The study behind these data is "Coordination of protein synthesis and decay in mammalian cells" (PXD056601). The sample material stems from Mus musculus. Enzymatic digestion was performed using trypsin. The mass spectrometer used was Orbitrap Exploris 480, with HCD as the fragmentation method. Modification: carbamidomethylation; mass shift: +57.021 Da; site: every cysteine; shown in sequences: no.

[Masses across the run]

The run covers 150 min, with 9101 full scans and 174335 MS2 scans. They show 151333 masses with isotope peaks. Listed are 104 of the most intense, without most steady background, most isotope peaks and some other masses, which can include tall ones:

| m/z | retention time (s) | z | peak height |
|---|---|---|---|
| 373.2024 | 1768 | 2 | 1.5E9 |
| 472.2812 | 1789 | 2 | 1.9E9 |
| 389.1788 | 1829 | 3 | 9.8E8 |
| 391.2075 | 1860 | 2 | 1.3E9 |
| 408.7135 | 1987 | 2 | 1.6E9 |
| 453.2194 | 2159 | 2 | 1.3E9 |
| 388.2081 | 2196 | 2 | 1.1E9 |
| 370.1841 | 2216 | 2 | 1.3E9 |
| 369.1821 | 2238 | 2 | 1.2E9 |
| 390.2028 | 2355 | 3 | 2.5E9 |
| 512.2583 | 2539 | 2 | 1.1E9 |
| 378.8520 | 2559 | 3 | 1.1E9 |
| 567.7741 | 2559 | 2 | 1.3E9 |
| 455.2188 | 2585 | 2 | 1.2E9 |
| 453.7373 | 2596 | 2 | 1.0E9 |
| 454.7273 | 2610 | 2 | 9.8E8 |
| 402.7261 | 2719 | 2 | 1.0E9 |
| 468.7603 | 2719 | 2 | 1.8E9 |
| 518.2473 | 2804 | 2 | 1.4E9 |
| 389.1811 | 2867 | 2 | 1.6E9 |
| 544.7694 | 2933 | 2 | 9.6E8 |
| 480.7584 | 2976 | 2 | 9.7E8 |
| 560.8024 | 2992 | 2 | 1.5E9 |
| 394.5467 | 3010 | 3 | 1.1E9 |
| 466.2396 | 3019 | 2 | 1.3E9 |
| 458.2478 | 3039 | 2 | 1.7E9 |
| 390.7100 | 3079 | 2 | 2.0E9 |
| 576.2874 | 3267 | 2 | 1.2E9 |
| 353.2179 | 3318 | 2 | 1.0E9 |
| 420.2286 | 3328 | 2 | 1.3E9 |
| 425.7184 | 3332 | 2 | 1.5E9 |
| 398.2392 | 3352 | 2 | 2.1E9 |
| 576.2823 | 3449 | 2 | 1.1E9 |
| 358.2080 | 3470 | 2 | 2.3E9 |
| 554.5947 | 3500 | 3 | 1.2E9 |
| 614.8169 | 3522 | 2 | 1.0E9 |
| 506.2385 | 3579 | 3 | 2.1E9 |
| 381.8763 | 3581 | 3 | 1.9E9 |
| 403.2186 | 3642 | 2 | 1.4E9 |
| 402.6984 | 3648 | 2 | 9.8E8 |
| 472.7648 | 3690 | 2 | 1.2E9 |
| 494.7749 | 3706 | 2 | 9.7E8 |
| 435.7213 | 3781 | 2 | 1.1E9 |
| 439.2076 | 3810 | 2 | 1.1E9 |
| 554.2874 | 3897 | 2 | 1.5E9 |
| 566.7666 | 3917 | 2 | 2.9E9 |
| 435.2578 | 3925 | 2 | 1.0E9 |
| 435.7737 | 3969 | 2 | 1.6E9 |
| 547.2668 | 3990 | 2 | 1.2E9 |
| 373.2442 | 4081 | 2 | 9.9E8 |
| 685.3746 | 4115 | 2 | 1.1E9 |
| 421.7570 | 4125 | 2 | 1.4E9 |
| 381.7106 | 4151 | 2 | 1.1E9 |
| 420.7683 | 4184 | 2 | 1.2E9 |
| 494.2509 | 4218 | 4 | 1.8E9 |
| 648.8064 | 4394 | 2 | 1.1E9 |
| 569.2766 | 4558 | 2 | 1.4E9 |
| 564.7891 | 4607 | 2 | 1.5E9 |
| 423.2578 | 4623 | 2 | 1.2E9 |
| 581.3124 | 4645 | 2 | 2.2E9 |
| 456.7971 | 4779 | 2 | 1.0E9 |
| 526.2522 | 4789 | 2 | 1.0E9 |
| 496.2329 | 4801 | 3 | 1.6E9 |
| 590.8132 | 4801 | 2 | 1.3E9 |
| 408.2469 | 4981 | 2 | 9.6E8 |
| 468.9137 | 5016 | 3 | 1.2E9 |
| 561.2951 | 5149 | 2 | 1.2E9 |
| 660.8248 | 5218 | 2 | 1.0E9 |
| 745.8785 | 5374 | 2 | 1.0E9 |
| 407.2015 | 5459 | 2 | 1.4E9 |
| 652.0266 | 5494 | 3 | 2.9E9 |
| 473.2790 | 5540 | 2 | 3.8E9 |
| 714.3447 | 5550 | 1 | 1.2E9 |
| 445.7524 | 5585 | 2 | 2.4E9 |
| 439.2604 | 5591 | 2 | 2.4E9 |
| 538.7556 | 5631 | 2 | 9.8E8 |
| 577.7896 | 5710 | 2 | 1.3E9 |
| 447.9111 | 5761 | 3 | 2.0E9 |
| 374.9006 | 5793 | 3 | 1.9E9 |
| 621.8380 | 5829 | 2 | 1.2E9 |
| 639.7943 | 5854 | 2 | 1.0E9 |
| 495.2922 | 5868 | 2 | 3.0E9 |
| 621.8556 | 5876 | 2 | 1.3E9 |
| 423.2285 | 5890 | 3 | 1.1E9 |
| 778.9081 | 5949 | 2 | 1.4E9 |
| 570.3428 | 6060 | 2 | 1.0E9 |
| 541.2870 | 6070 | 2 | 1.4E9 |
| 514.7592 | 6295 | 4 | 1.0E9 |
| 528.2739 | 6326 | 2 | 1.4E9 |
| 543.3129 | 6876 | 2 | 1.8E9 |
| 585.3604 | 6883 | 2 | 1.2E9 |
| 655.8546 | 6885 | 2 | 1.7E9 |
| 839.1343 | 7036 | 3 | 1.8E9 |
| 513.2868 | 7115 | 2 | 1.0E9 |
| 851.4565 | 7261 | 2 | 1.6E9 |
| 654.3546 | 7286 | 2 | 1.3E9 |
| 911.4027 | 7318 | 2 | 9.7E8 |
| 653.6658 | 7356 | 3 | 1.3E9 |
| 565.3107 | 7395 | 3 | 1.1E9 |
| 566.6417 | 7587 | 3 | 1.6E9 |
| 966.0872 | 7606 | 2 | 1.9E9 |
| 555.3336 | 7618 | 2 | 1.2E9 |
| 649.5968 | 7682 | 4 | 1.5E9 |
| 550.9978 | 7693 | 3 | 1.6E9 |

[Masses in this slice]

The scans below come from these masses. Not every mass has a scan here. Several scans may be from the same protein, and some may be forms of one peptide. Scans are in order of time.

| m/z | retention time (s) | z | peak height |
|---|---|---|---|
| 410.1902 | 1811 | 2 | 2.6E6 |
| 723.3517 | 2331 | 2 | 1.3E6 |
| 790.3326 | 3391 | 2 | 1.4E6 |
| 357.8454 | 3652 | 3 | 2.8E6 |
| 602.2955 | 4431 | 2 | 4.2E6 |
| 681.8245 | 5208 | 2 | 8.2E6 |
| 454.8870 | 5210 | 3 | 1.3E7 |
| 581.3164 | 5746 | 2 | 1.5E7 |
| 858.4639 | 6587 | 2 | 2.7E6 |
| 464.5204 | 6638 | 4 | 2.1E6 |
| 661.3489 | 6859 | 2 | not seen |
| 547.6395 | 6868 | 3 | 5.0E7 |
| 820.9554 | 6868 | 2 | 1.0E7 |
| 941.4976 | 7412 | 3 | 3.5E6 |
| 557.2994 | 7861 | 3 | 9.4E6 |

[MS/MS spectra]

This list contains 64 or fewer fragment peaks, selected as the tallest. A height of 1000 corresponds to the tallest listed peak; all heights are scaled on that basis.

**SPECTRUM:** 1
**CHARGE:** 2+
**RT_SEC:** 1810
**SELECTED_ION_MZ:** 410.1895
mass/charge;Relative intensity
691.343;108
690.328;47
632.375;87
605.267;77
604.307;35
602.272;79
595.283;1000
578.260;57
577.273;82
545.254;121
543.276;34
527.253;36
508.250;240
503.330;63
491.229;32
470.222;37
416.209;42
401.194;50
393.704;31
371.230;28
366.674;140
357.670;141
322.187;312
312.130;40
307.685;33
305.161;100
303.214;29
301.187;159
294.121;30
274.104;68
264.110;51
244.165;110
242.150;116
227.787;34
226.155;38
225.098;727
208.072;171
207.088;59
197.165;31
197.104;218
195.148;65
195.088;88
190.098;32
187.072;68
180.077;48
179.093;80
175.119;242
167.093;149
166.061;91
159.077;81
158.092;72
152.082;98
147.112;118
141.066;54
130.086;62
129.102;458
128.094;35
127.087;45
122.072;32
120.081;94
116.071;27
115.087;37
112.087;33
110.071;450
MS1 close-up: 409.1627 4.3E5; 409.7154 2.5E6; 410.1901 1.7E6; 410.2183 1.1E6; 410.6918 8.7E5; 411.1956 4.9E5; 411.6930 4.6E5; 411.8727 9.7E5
Candidate: SHSGEFR, very strong, 99%
From: E3 ubiquitin-protein ligase ZNF598 (Znf598, Q80YR4)
Labelled peaks:
| m/z | ion |
|---|---|
| 175.119 | y1 |
| 322.187 | y2 |
| 508.250 | y4 |
| 595.283 | y5 |
| 366.674 | y6^2 |
| 225.098 | b2 |
| 312.130 | b3 |
| 158.092 | y1-NH3 |
| 305.161 | y2-NH3 |
| 491.229 | y4-NH3 |
| 577.273 | y5-H2O |
| 578.260 | y5-NH3 |
| 357.670 | y6-H2O^2 |
| 207.088 | b2-H2O |
| 294.121 | b3-H2O |
| 197.104 | a2 |
| 159.077 | internal GE-CO |
| 187.072 | internal GE |
| 274.104 | internal SGE |
| 110.071 | immonium H |
| 112.087 | immonium R-NH3 |
| 120.081 | immonium F |

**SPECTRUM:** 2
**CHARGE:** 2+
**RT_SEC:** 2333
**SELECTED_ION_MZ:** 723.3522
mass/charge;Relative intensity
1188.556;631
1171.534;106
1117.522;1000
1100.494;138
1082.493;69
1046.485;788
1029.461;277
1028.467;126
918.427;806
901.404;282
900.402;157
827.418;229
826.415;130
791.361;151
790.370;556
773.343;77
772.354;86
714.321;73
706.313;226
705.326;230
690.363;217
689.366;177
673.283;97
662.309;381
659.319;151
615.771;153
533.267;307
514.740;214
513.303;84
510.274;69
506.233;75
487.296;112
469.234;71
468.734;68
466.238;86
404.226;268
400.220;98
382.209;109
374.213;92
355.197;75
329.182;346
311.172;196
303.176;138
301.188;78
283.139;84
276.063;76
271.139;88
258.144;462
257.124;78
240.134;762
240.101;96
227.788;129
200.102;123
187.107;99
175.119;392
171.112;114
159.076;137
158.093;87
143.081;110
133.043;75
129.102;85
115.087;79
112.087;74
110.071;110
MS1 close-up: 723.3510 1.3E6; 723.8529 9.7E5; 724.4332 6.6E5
Candidate: ASVAAQQQEETQR, very strong, 99%
From: E3 ubiquitin-protein ligase ZNF598 (Znf598, Q80YR4)
Labelled peaks:
| m/z | ion |
|---|---|
| 175.119 | y1 |
| 303.176 | y2 |
| 404.226 | y3 |
| 533.267 | y4 |
| 662.309 | y5 |
| 790.370 | y6 |
| 918.427 | y7 |
| 1046.485 | y8 |
| 1117.522 | y9 |
| 1188.556 | y10 |
| 159.076 | b2 |
| 258.144 | b3 |
| 329.182 | b4 |
| 400.220 | b5 |
| 158.093 | y1-NH3 |
| 772.354 | y6-H2O |
| 773.343 | y6-NH3 |
| 901.404 | y7-NH3 |
| 1028.467 | y8-H2O |
| 1029.461 | y8-NH3 |
| 514.740 | y8-H2O^2 |
| 1100.494 | y9-NH3 |
| 1171.534 | y10-NH3 |
| 240.134 | b3-H2O |
| 311.172 | b4-H2O |
| 382.209 | b5-H2O |
| 301.188 | a4 |
| 115.087 | internal AA-CO |
| 143.081 | internal AA |
| 171.112 | internal VA |
| 187.107 | internal SV |
| 200.102 | internal AQ |
| 257.124 | internal QQ |
| 271.139 | internal AAQ |
| 112.087 | immonium R-NH3 |

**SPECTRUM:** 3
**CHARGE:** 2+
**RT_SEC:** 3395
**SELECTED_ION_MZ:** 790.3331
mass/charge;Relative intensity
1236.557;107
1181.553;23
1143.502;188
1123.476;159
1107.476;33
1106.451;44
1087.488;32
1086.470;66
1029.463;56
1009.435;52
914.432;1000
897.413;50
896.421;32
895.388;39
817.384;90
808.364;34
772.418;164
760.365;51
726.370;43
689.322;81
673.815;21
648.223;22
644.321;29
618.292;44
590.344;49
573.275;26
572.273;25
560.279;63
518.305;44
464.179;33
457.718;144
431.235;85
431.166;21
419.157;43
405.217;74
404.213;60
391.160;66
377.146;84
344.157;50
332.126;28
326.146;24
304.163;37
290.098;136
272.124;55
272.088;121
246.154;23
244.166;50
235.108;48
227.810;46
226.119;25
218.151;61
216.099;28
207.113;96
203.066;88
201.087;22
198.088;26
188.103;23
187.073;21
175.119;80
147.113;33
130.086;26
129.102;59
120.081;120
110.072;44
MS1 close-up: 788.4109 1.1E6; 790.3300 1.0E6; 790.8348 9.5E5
Candidate: SDSFGGDPGAEEGQAR, very strong, 99%
From: DNA replication licensing factor MCM5 (Mcm5, P49718)
Labelled peaks:
| m/z | ion |
|---|---|
| 175.119 | y1 |
| 246.154 | y2 |
| 431.235 | y4 |
| 560.279 | y5 |
| 689.322 | y6 |
| 760.365 | y7 |
| 817.384 | y8 |
| 914.432 | y9 |
| 457.718 | y9^2 |
| 1029.463 | y10 |
| 1086.470 | y11 |
| 1143.502 | y12 |
| 203.066 | b2 |
| 290.098 | b3 |
| 896.421 | y9-H2O |
| 897.413 | y9-NH3 |
| 272.088 | b3-H2O |
| 419.157 | b4-H2O |
| 648.223 | b7-H2O |
| 187.073 | internal EG |
| 201.087 | internal AE |
| 207.113 | internal SF-CO |
| 226.119 | internal PGA |
| 235.108 | internal SF |
| 377.146 | internal FGGD |
| 120.081 | immonium F |

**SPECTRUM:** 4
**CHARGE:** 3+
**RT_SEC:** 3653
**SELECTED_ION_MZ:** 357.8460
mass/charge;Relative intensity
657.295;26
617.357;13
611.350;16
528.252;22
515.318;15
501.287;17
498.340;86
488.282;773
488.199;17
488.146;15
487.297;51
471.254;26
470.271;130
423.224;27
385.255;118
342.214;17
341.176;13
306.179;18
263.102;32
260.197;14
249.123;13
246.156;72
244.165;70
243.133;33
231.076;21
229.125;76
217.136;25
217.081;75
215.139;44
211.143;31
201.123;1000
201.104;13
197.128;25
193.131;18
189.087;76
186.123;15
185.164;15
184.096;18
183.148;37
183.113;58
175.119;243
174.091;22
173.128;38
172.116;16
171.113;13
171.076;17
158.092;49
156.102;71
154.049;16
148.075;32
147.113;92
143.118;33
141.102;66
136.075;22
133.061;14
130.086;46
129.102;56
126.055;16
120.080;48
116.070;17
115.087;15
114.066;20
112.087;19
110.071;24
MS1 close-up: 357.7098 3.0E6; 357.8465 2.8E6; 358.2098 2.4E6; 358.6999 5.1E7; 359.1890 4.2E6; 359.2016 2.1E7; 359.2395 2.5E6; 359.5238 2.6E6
Candidate: MLGLETHDR, very weak, 35%
From: COP9 signalosome complex subunit 5 (Cops5, O35864), if the peptide is right
Labelled peaks:
| m/z | ion |
|---|---|
| 175.119 | y1 |
| 528.252 | y4 |
| 657.295 | y5 |
| 158.092 | y1-NH3 |
| 217.136 | a2 |
| 110.071 | immonium H |
| 112.087 | immonium R-NH3 |

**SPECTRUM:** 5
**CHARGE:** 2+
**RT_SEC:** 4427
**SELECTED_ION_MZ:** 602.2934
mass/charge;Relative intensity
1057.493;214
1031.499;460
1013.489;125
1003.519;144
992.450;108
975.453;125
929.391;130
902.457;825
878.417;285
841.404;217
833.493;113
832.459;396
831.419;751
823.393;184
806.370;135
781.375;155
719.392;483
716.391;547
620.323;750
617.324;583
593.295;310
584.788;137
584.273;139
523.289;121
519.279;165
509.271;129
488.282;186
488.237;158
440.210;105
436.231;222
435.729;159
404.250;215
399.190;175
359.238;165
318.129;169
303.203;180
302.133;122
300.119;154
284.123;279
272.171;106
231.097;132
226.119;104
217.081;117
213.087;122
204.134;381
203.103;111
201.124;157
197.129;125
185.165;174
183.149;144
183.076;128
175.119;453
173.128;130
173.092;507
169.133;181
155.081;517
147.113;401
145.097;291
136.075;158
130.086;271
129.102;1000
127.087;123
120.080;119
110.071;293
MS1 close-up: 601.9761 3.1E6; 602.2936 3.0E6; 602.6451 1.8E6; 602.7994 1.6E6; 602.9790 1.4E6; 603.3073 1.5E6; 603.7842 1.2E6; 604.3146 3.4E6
Candidate: ATEADVEEALR, very strong, 99%
From: DNA replication licensing factor MCM5 (Mcm5, P49718)
Labelled peaks:
| m/z | ion |
|---|---|
| 175.119 | y1 |
| 359.238 | y3 |
| 488.282 | y4 |
| 617.324 | y5 |
| 716.391 | y6 |
| 831.419 | y7 |
| 902.457 | y8 |
| 1031.499 | y9 |
| 173.092 | b2 |
| 302.133 | b3 |
| 1013.489 | y9-H2O |
| 155.081 | b2-H2O |
| 284.123 | b3-H2O |
| 145.097 | a2 |
| 593.295 | parent-H2O^2 |

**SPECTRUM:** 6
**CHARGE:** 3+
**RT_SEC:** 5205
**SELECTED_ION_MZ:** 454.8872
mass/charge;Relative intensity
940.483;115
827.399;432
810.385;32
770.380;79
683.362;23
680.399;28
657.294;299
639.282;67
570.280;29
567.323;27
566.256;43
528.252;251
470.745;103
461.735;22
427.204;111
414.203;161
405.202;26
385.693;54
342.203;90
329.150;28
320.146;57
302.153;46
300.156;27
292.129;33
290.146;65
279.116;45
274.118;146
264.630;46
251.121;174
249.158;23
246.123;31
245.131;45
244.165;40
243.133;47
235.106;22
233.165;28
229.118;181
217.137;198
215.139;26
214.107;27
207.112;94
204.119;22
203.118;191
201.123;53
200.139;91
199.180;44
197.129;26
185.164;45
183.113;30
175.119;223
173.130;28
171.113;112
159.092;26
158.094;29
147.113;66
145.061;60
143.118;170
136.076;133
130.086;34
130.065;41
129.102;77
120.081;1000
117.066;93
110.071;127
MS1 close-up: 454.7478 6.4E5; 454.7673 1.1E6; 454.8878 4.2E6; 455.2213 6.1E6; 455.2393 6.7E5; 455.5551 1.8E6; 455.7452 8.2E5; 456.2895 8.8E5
Candidate: GSFMLGLETHDR, very strong, 99%
From: COP9 signalosome complex subunit 5 (Cops5, O35864)
Labelled peaks:
| m/z | ion |
|---|---|
| 175.119 | y1 |
| 290.146 | y2 |
| 427.204 | y3 |
| 214.107 | y3^2 |
| 528.252 | y4 |
| 264.630 | y4^2 |
| 657.294 | y5 |
| 329.150 | y5^2 |
| 770.380 | y6 |
| 385.693 | y6^2 |
| 827.399 | y7 |
| 414.203 | y7^2 |
| 940.483 | y8 |
| 470.745 | y8^2 |
| 145.061 | b2 |
| 292.129 | b3 |
| 158.094 | y1-NH3 |
| 639.282 | y5-H2O |
| 320.146 | y5-H2O^2 |
| 405.202 | y7-H2O^2 |
| 461.735 | y8-H2O^2 |
| 274.118 | b3-H2O |
| 117.066 | a2 |
| 143.118 | internal LG-CO |
| 171.113 | internal LG |
| 207.112 | internal SF-CO |
| 215.139 | internal LE-CO |
| 217.137 | internal ML-CO |
| 235.106 | internal SF |
| 243.133 | internal LE |
| 245.131 | internal ML |
| 251.121 | internal FM-CO |
| 279.116 | internal FM |
| 300.156 | internal GLE |
| 302.153 | internal MLG |
| 110.071 | immonium H |
| 120.081 | immonium F |

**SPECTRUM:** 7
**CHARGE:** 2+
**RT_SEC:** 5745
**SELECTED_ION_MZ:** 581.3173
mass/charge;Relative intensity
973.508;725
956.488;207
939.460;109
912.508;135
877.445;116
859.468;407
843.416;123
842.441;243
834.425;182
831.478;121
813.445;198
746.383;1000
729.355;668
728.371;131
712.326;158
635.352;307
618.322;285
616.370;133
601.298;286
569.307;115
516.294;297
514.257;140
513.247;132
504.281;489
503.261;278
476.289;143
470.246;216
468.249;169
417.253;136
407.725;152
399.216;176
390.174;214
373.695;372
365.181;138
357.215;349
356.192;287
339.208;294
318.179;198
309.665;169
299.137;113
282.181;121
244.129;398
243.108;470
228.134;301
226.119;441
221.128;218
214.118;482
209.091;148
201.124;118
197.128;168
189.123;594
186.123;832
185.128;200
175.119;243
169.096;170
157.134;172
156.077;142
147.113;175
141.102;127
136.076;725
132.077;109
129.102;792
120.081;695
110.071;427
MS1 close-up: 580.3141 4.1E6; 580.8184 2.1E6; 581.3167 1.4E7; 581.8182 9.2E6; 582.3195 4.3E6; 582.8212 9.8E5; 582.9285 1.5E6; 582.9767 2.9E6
Candidate: DKLFNQINVA, very strong, 99%
From: COP9 signalosome complex subunit 5 (Cops5, O35864)
Labelled peaks:
| m/z | ion |
|---|---|
| 189.123 | y2 |
| 244.129 | b2 |
| 357.215 | b3 |
| 504.281 | b4 |
| 618.322 | b5 |
| 309.665 | b5^2 |
| 746.383 | b6 |
| 373.695 | b6^2 |
| 859.468 | b7 |
| 973.508 | b8 |
| 226.119 | b2-H2O |
| 601.298 | b5-NH3 |
| 728.371 | b6-H2O |
| 729.355 | b6-NH3 |
| 365.181 | b6-NH3^2 |
| 842.441 | b7-NH3 |
| 956.488 | b8-NH3 |
| 476.289 | a4 |
| 186.123 | internal NV-CO |
| 214.118 | internal NV |
| 228.134 | internal IN |
| 243.108 | internal NQ |
| 356.192 | internal NQI |
| 390.174 | internal FNQ |
| 503.261 | internal LFNQ |
| 120.081 | immonium F |

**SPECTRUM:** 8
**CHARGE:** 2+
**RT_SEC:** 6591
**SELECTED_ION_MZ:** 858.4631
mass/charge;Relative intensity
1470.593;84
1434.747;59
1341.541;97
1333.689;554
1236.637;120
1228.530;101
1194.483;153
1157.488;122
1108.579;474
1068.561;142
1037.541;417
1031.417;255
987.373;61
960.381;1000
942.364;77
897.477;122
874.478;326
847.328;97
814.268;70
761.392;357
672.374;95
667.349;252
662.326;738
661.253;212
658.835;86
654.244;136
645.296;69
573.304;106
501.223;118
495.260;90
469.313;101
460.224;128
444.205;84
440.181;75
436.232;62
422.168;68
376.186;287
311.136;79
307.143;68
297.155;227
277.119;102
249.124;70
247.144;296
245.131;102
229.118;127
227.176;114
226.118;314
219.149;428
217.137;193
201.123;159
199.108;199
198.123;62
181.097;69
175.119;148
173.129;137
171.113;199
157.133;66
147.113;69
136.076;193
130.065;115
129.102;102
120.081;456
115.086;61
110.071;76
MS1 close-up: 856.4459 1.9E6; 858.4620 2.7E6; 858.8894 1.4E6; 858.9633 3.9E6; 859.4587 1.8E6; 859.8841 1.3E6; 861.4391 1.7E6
Candidate: LAPTPQAYLVPENFR, very strong, 99%
From: E3 ubiquitin-protein ligase ZNF598 (Znf598, Q80YR4)
Labelled peaks:
| m/z | ion |
|---|---|
| 175.119 | y1 |
| 436.232 | y3 |
| 662.326 | y5 |
| 761.392 | y6 |
| 874.478 | y7 |
| 1037.541 | y8 |
| 1108.579 | y9 |
| 1236.637 | y10 |
| 1333.689 | y11 |
| 667.349 | y11^2 |
| 1434.747 | y12 |
| 645.296 | y5-NH3 |
| 658.835 | y11-NH3^2 |
| 157.133 | a2 |
| 297.155 | internal PQA |
| 495.260 | internal PTPQA |
| 573.304 | internal PQAYL |
| 672.374 | internal PQAYLV |
| 120.081 | immonium F |
| 136.076 | immonium Y |

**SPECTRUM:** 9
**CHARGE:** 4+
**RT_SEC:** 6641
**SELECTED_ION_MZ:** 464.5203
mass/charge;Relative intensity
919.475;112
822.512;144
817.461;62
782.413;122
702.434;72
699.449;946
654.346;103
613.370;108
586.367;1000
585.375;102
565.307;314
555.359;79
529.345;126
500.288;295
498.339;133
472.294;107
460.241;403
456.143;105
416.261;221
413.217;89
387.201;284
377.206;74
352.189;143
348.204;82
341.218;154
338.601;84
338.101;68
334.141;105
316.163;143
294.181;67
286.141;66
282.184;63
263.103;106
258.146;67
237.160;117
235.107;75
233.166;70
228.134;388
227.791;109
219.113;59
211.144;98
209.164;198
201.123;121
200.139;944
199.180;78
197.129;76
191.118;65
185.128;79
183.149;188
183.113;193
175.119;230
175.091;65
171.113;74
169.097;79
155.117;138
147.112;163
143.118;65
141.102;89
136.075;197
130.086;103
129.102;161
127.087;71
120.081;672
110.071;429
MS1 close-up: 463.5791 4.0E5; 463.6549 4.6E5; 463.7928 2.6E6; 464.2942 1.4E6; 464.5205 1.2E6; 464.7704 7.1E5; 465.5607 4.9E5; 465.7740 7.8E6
Candidate: LPAFALIPIHQLQHEK, very strong, 99%
From: E3 ubiquitin-protein ligase ZNF598 (Znf598, Q80YR4)
Labelled peaks:
| m/z | ion |
|---|---|
| 147.112 | y1 |
| 413.217 | y3 |
| 654.346 | y5 |
| 782.413 | y6 |
| 919.475 | y7 |
| 460.241 | y7^2 |
| 565.307 | y9^2 |
| 377.206 | y9^3 |
| 211.144 | b2 |
| 282.184 | b3 |
| 500.288 | b5 |
| 613.370 | b6 |
| 129.102 | y1-H2O |
| 130.086 | y1-NH3 |
| 258.146 | y2-H2O |
| 183.149 | a2 |
| 472.294 | a5 |
| 585.375 | a6 |
| 316.163 | internal PAF |
| 348.204 | internal PIH |
| 387.201 | internal PAFA |
| 110.071 | immonium H |
| 120.081 | immonium F |
Apparently also in the isolation window: NLLGLALGR (2+), giving y1 175.119, b2 228.134, b3 341.218, y4 416.261, y5 529.345, y6 586.367, y7 699.449

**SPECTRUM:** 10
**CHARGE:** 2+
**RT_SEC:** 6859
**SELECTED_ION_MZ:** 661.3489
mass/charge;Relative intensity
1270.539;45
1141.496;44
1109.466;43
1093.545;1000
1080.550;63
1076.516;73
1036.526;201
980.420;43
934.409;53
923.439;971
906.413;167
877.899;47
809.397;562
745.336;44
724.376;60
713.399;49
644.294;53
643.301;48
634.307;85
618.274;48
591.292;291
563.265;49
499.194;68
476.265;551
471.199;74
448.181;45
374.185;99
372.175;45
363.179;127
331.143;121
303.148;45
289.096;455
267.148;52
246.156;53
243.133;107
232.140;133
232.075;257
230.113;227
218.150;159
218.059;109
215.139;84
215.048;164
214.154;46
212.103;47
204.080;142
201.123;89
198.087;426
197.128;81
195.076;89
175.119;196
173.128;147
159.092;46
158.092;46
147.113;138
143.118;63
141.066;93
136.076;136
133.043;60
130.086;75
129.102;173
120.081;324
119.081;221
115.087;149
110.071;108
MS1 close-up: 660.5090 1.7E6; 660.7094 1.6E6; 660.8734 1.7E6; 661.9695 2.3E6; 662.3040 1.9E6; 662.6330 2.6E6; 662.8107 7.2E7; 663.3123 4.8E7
Candidate: QIDLQFSFAPR, moderate, 65%
From: E3 ubiquitin-protein ligase ZNF598 (Znf598, Q80YR4), if the peptide is right
Labelled peaks:
| m/z | ion |
|---|---|
| 175.119 | y1 |
| 724.376 | y6 |
| 1080.550 | y9 |
| 158.092 | y1-NH3 |
| 214.154 | a2 |
| 120.081 | immonium F |

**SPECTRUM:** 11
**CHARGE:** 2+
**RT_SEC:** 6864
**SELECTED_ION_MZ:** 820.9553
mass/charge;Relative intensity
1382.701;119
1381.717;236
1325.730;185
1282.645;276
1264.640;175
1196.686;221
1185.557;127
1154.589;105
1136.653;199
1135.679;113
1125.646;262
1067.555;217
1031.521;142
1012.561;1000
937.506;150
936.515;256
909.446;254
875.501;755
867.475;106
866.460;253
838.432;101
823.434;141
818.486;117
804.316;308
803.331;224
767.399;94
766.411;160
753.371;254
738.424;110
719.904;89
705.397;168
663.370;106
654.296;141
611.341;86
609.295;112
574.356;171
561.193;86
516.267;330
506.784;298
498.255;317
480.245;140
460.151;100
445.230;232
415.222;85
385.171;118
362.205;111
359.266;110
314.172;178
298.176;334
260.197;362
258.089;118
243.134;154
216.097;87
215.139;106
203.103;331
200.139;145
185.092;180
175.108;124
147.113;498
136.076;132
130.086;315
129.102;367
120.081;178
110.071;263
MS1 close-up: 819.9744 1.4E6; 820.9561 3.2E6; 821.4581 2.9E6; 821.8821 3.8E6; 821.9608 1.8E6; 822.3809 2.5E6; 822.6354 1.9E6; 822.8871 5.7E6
Candidate: TTIEAIHGLMSQVIK, very strong, 99%
From: COP9 signalosome complex subunit 5 (Cops5, O35864)
Labelled peaks:
| m/z | ion |
|---|---|
| 147.113 | y1 |
| 260.197 | y2 |
| 359.266 | y3 |
| 574.356 | y5 |
| 705.397 | y6 |
| 818.486 | y7 |
| 875.501 | y8 |
| 1012.561 | y9 |
| 506.784 | y9^2 |
| 1125.646 | y10 |
| 1196.686 | y11 |
| 1325.730 | y12 |
| 663.370 | y12^2 |
| 719.904 | y13^2 |
| 203.103 | b2 |
| 445.230 | b4 |
| 516.267 | b5 |
| 766.411 | b7 |
| 823.434 | b8 |
| 936.515 | b9 |
| 1067.555 | b10 |
| 1154.589 | b11 |
| 1282.645 | b12 |
| 1381.717 | b13 |
| 129.102 | y1-H2O |
| 130.086 | y1-NH3 |
| 185.092 | b2-H2O |
| 298.176 | b3-H2O |
| 498.255 | b5-H2O |
| 611.341 | b6-H2O |
| 1264.640 | b12-H2O |
| 175.108 | a2 |
| 215.139 | internal TI |
| 216.097 | internal SQ |
| 243.134 | internal IE |
| 314.172 | internal IEA |
| 415.222 | internal TIEA |
| 110.071 | immonium H |

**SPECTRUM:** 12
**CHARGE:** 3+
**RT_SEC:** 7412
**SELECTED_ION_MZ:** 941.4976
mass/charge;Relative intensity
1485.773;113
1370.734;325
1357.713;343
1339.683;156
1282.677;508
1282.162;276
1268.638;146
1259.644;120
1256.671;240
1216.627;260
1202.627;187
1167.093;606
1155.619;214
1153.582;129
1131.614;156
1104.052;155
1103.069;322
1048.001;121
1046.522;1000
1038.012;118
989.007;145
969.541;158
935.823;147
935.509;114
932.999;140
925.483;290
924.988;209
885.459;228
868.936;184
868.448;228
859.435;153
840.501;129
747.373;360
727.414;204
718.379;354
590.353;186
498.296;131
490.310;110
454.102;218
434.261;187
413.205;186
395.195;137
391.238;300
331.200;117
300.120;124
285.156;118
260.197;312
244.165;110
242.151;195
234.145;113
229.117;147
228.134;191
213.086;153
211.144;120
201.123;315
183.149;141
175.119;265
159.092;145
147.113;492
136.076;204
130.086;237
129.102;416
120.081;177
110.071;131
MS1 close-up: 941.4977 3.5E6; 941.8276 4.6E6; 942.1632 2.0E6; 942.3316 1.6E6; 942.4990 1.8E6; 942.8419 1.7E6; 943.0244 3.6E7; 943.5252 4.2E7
Candidate: EVADEVTRPRPAGDELLQDIQVMLK, very strong, 98%
From: DNA replication licensing factor MCM5 (Mcm5, P49718)
Labelled peaks:
| m/z | ion |
|---|---|
| 147.113 | y1 |
| 260.197 | y2 |
| 391.238 | y3 |
| 490.310 | y4 |
| 229.117 | b2 |
| 1153.582 | b10 |
| 747.373 | b14^2 |
| 868.448 | b16^2 |
| 924.988 | b17^2 |
| 989.007 | b18^2 |
| 1046.522 | b19^2 |
| 1103.069 | b20^2 |
| 1167.093 | b21^2 |
| 1216.627 | b22^2 |
| 1282.162 | b23^2 |
| 129.102 | y1-H2O |
| 130.086 | y1-NH3 |
| 1131.614 | y20-NH3^2 |
| 859.435 | b16-H2O^2 |
| 1038.012 | b19-NH3^2 |
| 201.123 | a2 |
| 935.509 | parent-H2O^3 |
| 935.823 | parent-NH3^3 |
| 228.134 | internal QV |
| 242.151 | internal LQ |
| 925.483 | b17^2 isotope |

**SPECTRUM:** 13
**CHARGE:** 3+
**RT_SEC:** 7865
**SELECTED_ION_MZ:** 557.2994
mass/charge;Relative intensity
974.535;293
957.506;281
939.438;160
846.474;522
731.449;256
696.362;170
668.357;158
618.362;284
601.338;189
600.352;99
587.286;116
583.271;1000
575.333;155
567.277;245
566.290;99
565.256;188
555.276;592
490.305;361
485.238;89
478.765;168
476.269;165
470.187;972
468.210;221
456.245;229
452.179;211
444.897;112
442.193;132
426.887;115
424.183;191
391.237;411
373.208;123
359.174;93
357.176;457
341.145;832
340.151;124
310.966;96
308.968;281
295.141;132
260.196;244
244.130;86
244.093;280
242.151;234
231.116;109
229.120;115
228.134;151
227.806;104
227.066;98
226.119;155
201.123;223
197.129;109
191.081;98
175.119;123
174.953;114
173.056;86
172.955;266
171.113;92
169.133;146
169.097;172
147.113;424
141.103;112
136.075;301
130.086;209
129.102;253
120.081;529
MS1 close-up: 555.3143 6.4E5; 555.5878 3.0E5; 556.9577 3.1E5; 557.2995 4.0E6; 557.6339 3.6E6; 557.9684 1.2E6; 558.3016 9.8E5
Against scan 12, the neutral mass is about 1152.59 Da lighter. The peaks in common include scan 12's y1, y2, y3 and y4.
Candidate: PAGDELLQDIQVMLK, very strong, 99%
From: DNA replication licensing factor MCM5 (Mcm5, P49718)
Labelled peaks:
| m/z | ion |
|---|---|
| 147.113 | y1 |
| 260.196 | y2 |
| 391.237 | y3 |
| 490.305 | y4 |
| 618.362 | y5 |
| 731.449 | y6 |
| 846.474 | y7 |
| 974.535 | y8 |
| 169.097 | b2 |
| 226.119 | b3 |
| 341.145 | b4 |
| 470.187 | b5 |
| 583.271 | b6 |
| 939.438 | b9 |
| 129.102 | y1-H2O |
| 130.086 | y1-NH3 |
| 601.338 | y5-NH3 |
| 957.506 | y8-NH3 |
| 478.765 | y8-H2O^2 |
| 452.179 | b5-H2O |
| 565.256 | b6-H2O |
| 141.103 | a2 |
| 442.193 | a5 |
| 555.276 | a6 |
| 173.056 | internal GD |
| 201.123 | internal DI-CO |
| 228.134 | internal QV |
| 229.120 | internal DI |
| 231.116 | internal VM |
| 242.151 | internal LQ |
| 244.093 | internal QD |
| 357.176 | internal LQD |
| 359.174 | internal QVM |
| 456.245 | internal DIQV |
| 485.238 | internal QDIQ |

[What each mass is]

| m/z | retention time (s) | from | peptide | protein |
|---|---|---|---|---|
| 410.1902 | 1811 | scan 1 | SHSGEFR | Znf598 |
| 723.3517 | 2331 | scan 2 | ASVAAQQQEETQR | Znf598 |
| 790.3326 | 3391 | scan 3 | SDSFGGDPGAEEGQAR | Mcm5 |
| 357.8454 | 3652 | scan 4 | MLGLETHDR (only a guess) | Cops5, if the peptide is right |
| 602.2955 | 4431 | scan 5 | ATEADVEEALR | Mcm5 |
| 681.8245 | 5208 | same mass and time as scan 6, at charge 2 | GSFMLGLETHDR | Cops5 |
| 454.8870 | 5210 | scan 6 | GSFMLGLETHDR | Cops5 |
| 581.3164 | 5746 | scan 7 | DKLFNQINVA | Cops5 |
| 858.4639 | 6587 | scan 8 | LAPTPQAYLVPENFR | Znf598 |
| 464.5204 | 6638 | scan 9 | LPAFALIPIHQLQHEK | Znf598 |
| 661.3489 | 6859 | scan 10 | QIDLQFSFAPR (uncertain) | Znf598, if the peptide is right |
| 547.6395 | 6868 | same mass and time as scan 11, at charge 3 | TTIEAIHGLMSQVIK | Cops5 |
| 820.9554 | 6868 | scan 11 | TTIEAIHGLMSQVIK | Cops5 |
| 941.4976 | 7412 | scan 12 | EVADEVTRPRPAGDELLQDIQVMLK | Mcm5 |
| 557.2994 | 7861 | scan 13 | PAGDELLQDIQVMLK | Mcm5 |

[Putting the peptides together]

- Scans 1, 2, 8 and 9: 4 peptides of E3 ubiquitin-protein ligase ZNF598 (Znf598, Q80YR4). These scans cover residues 79-94, 349-361, 744-758 and 784-790 of its 908 residues. Scan 10 may belong here too.
- Scans 3, 5, 12 and 13: 4 peptides of DNA replication licensing factor MCM5 (Mcm5, P49718). These scans cover residues 12-27, 105-129 and 632-642 of its 734 residues.
- Scans 6, 7 and 11: 3 peptides of COP9 signalosome complex subunit 5 (Cops5, O35864). These scans cover residues 283-294 and 310-334 of its 334 residues. Scan 4 may belong here too.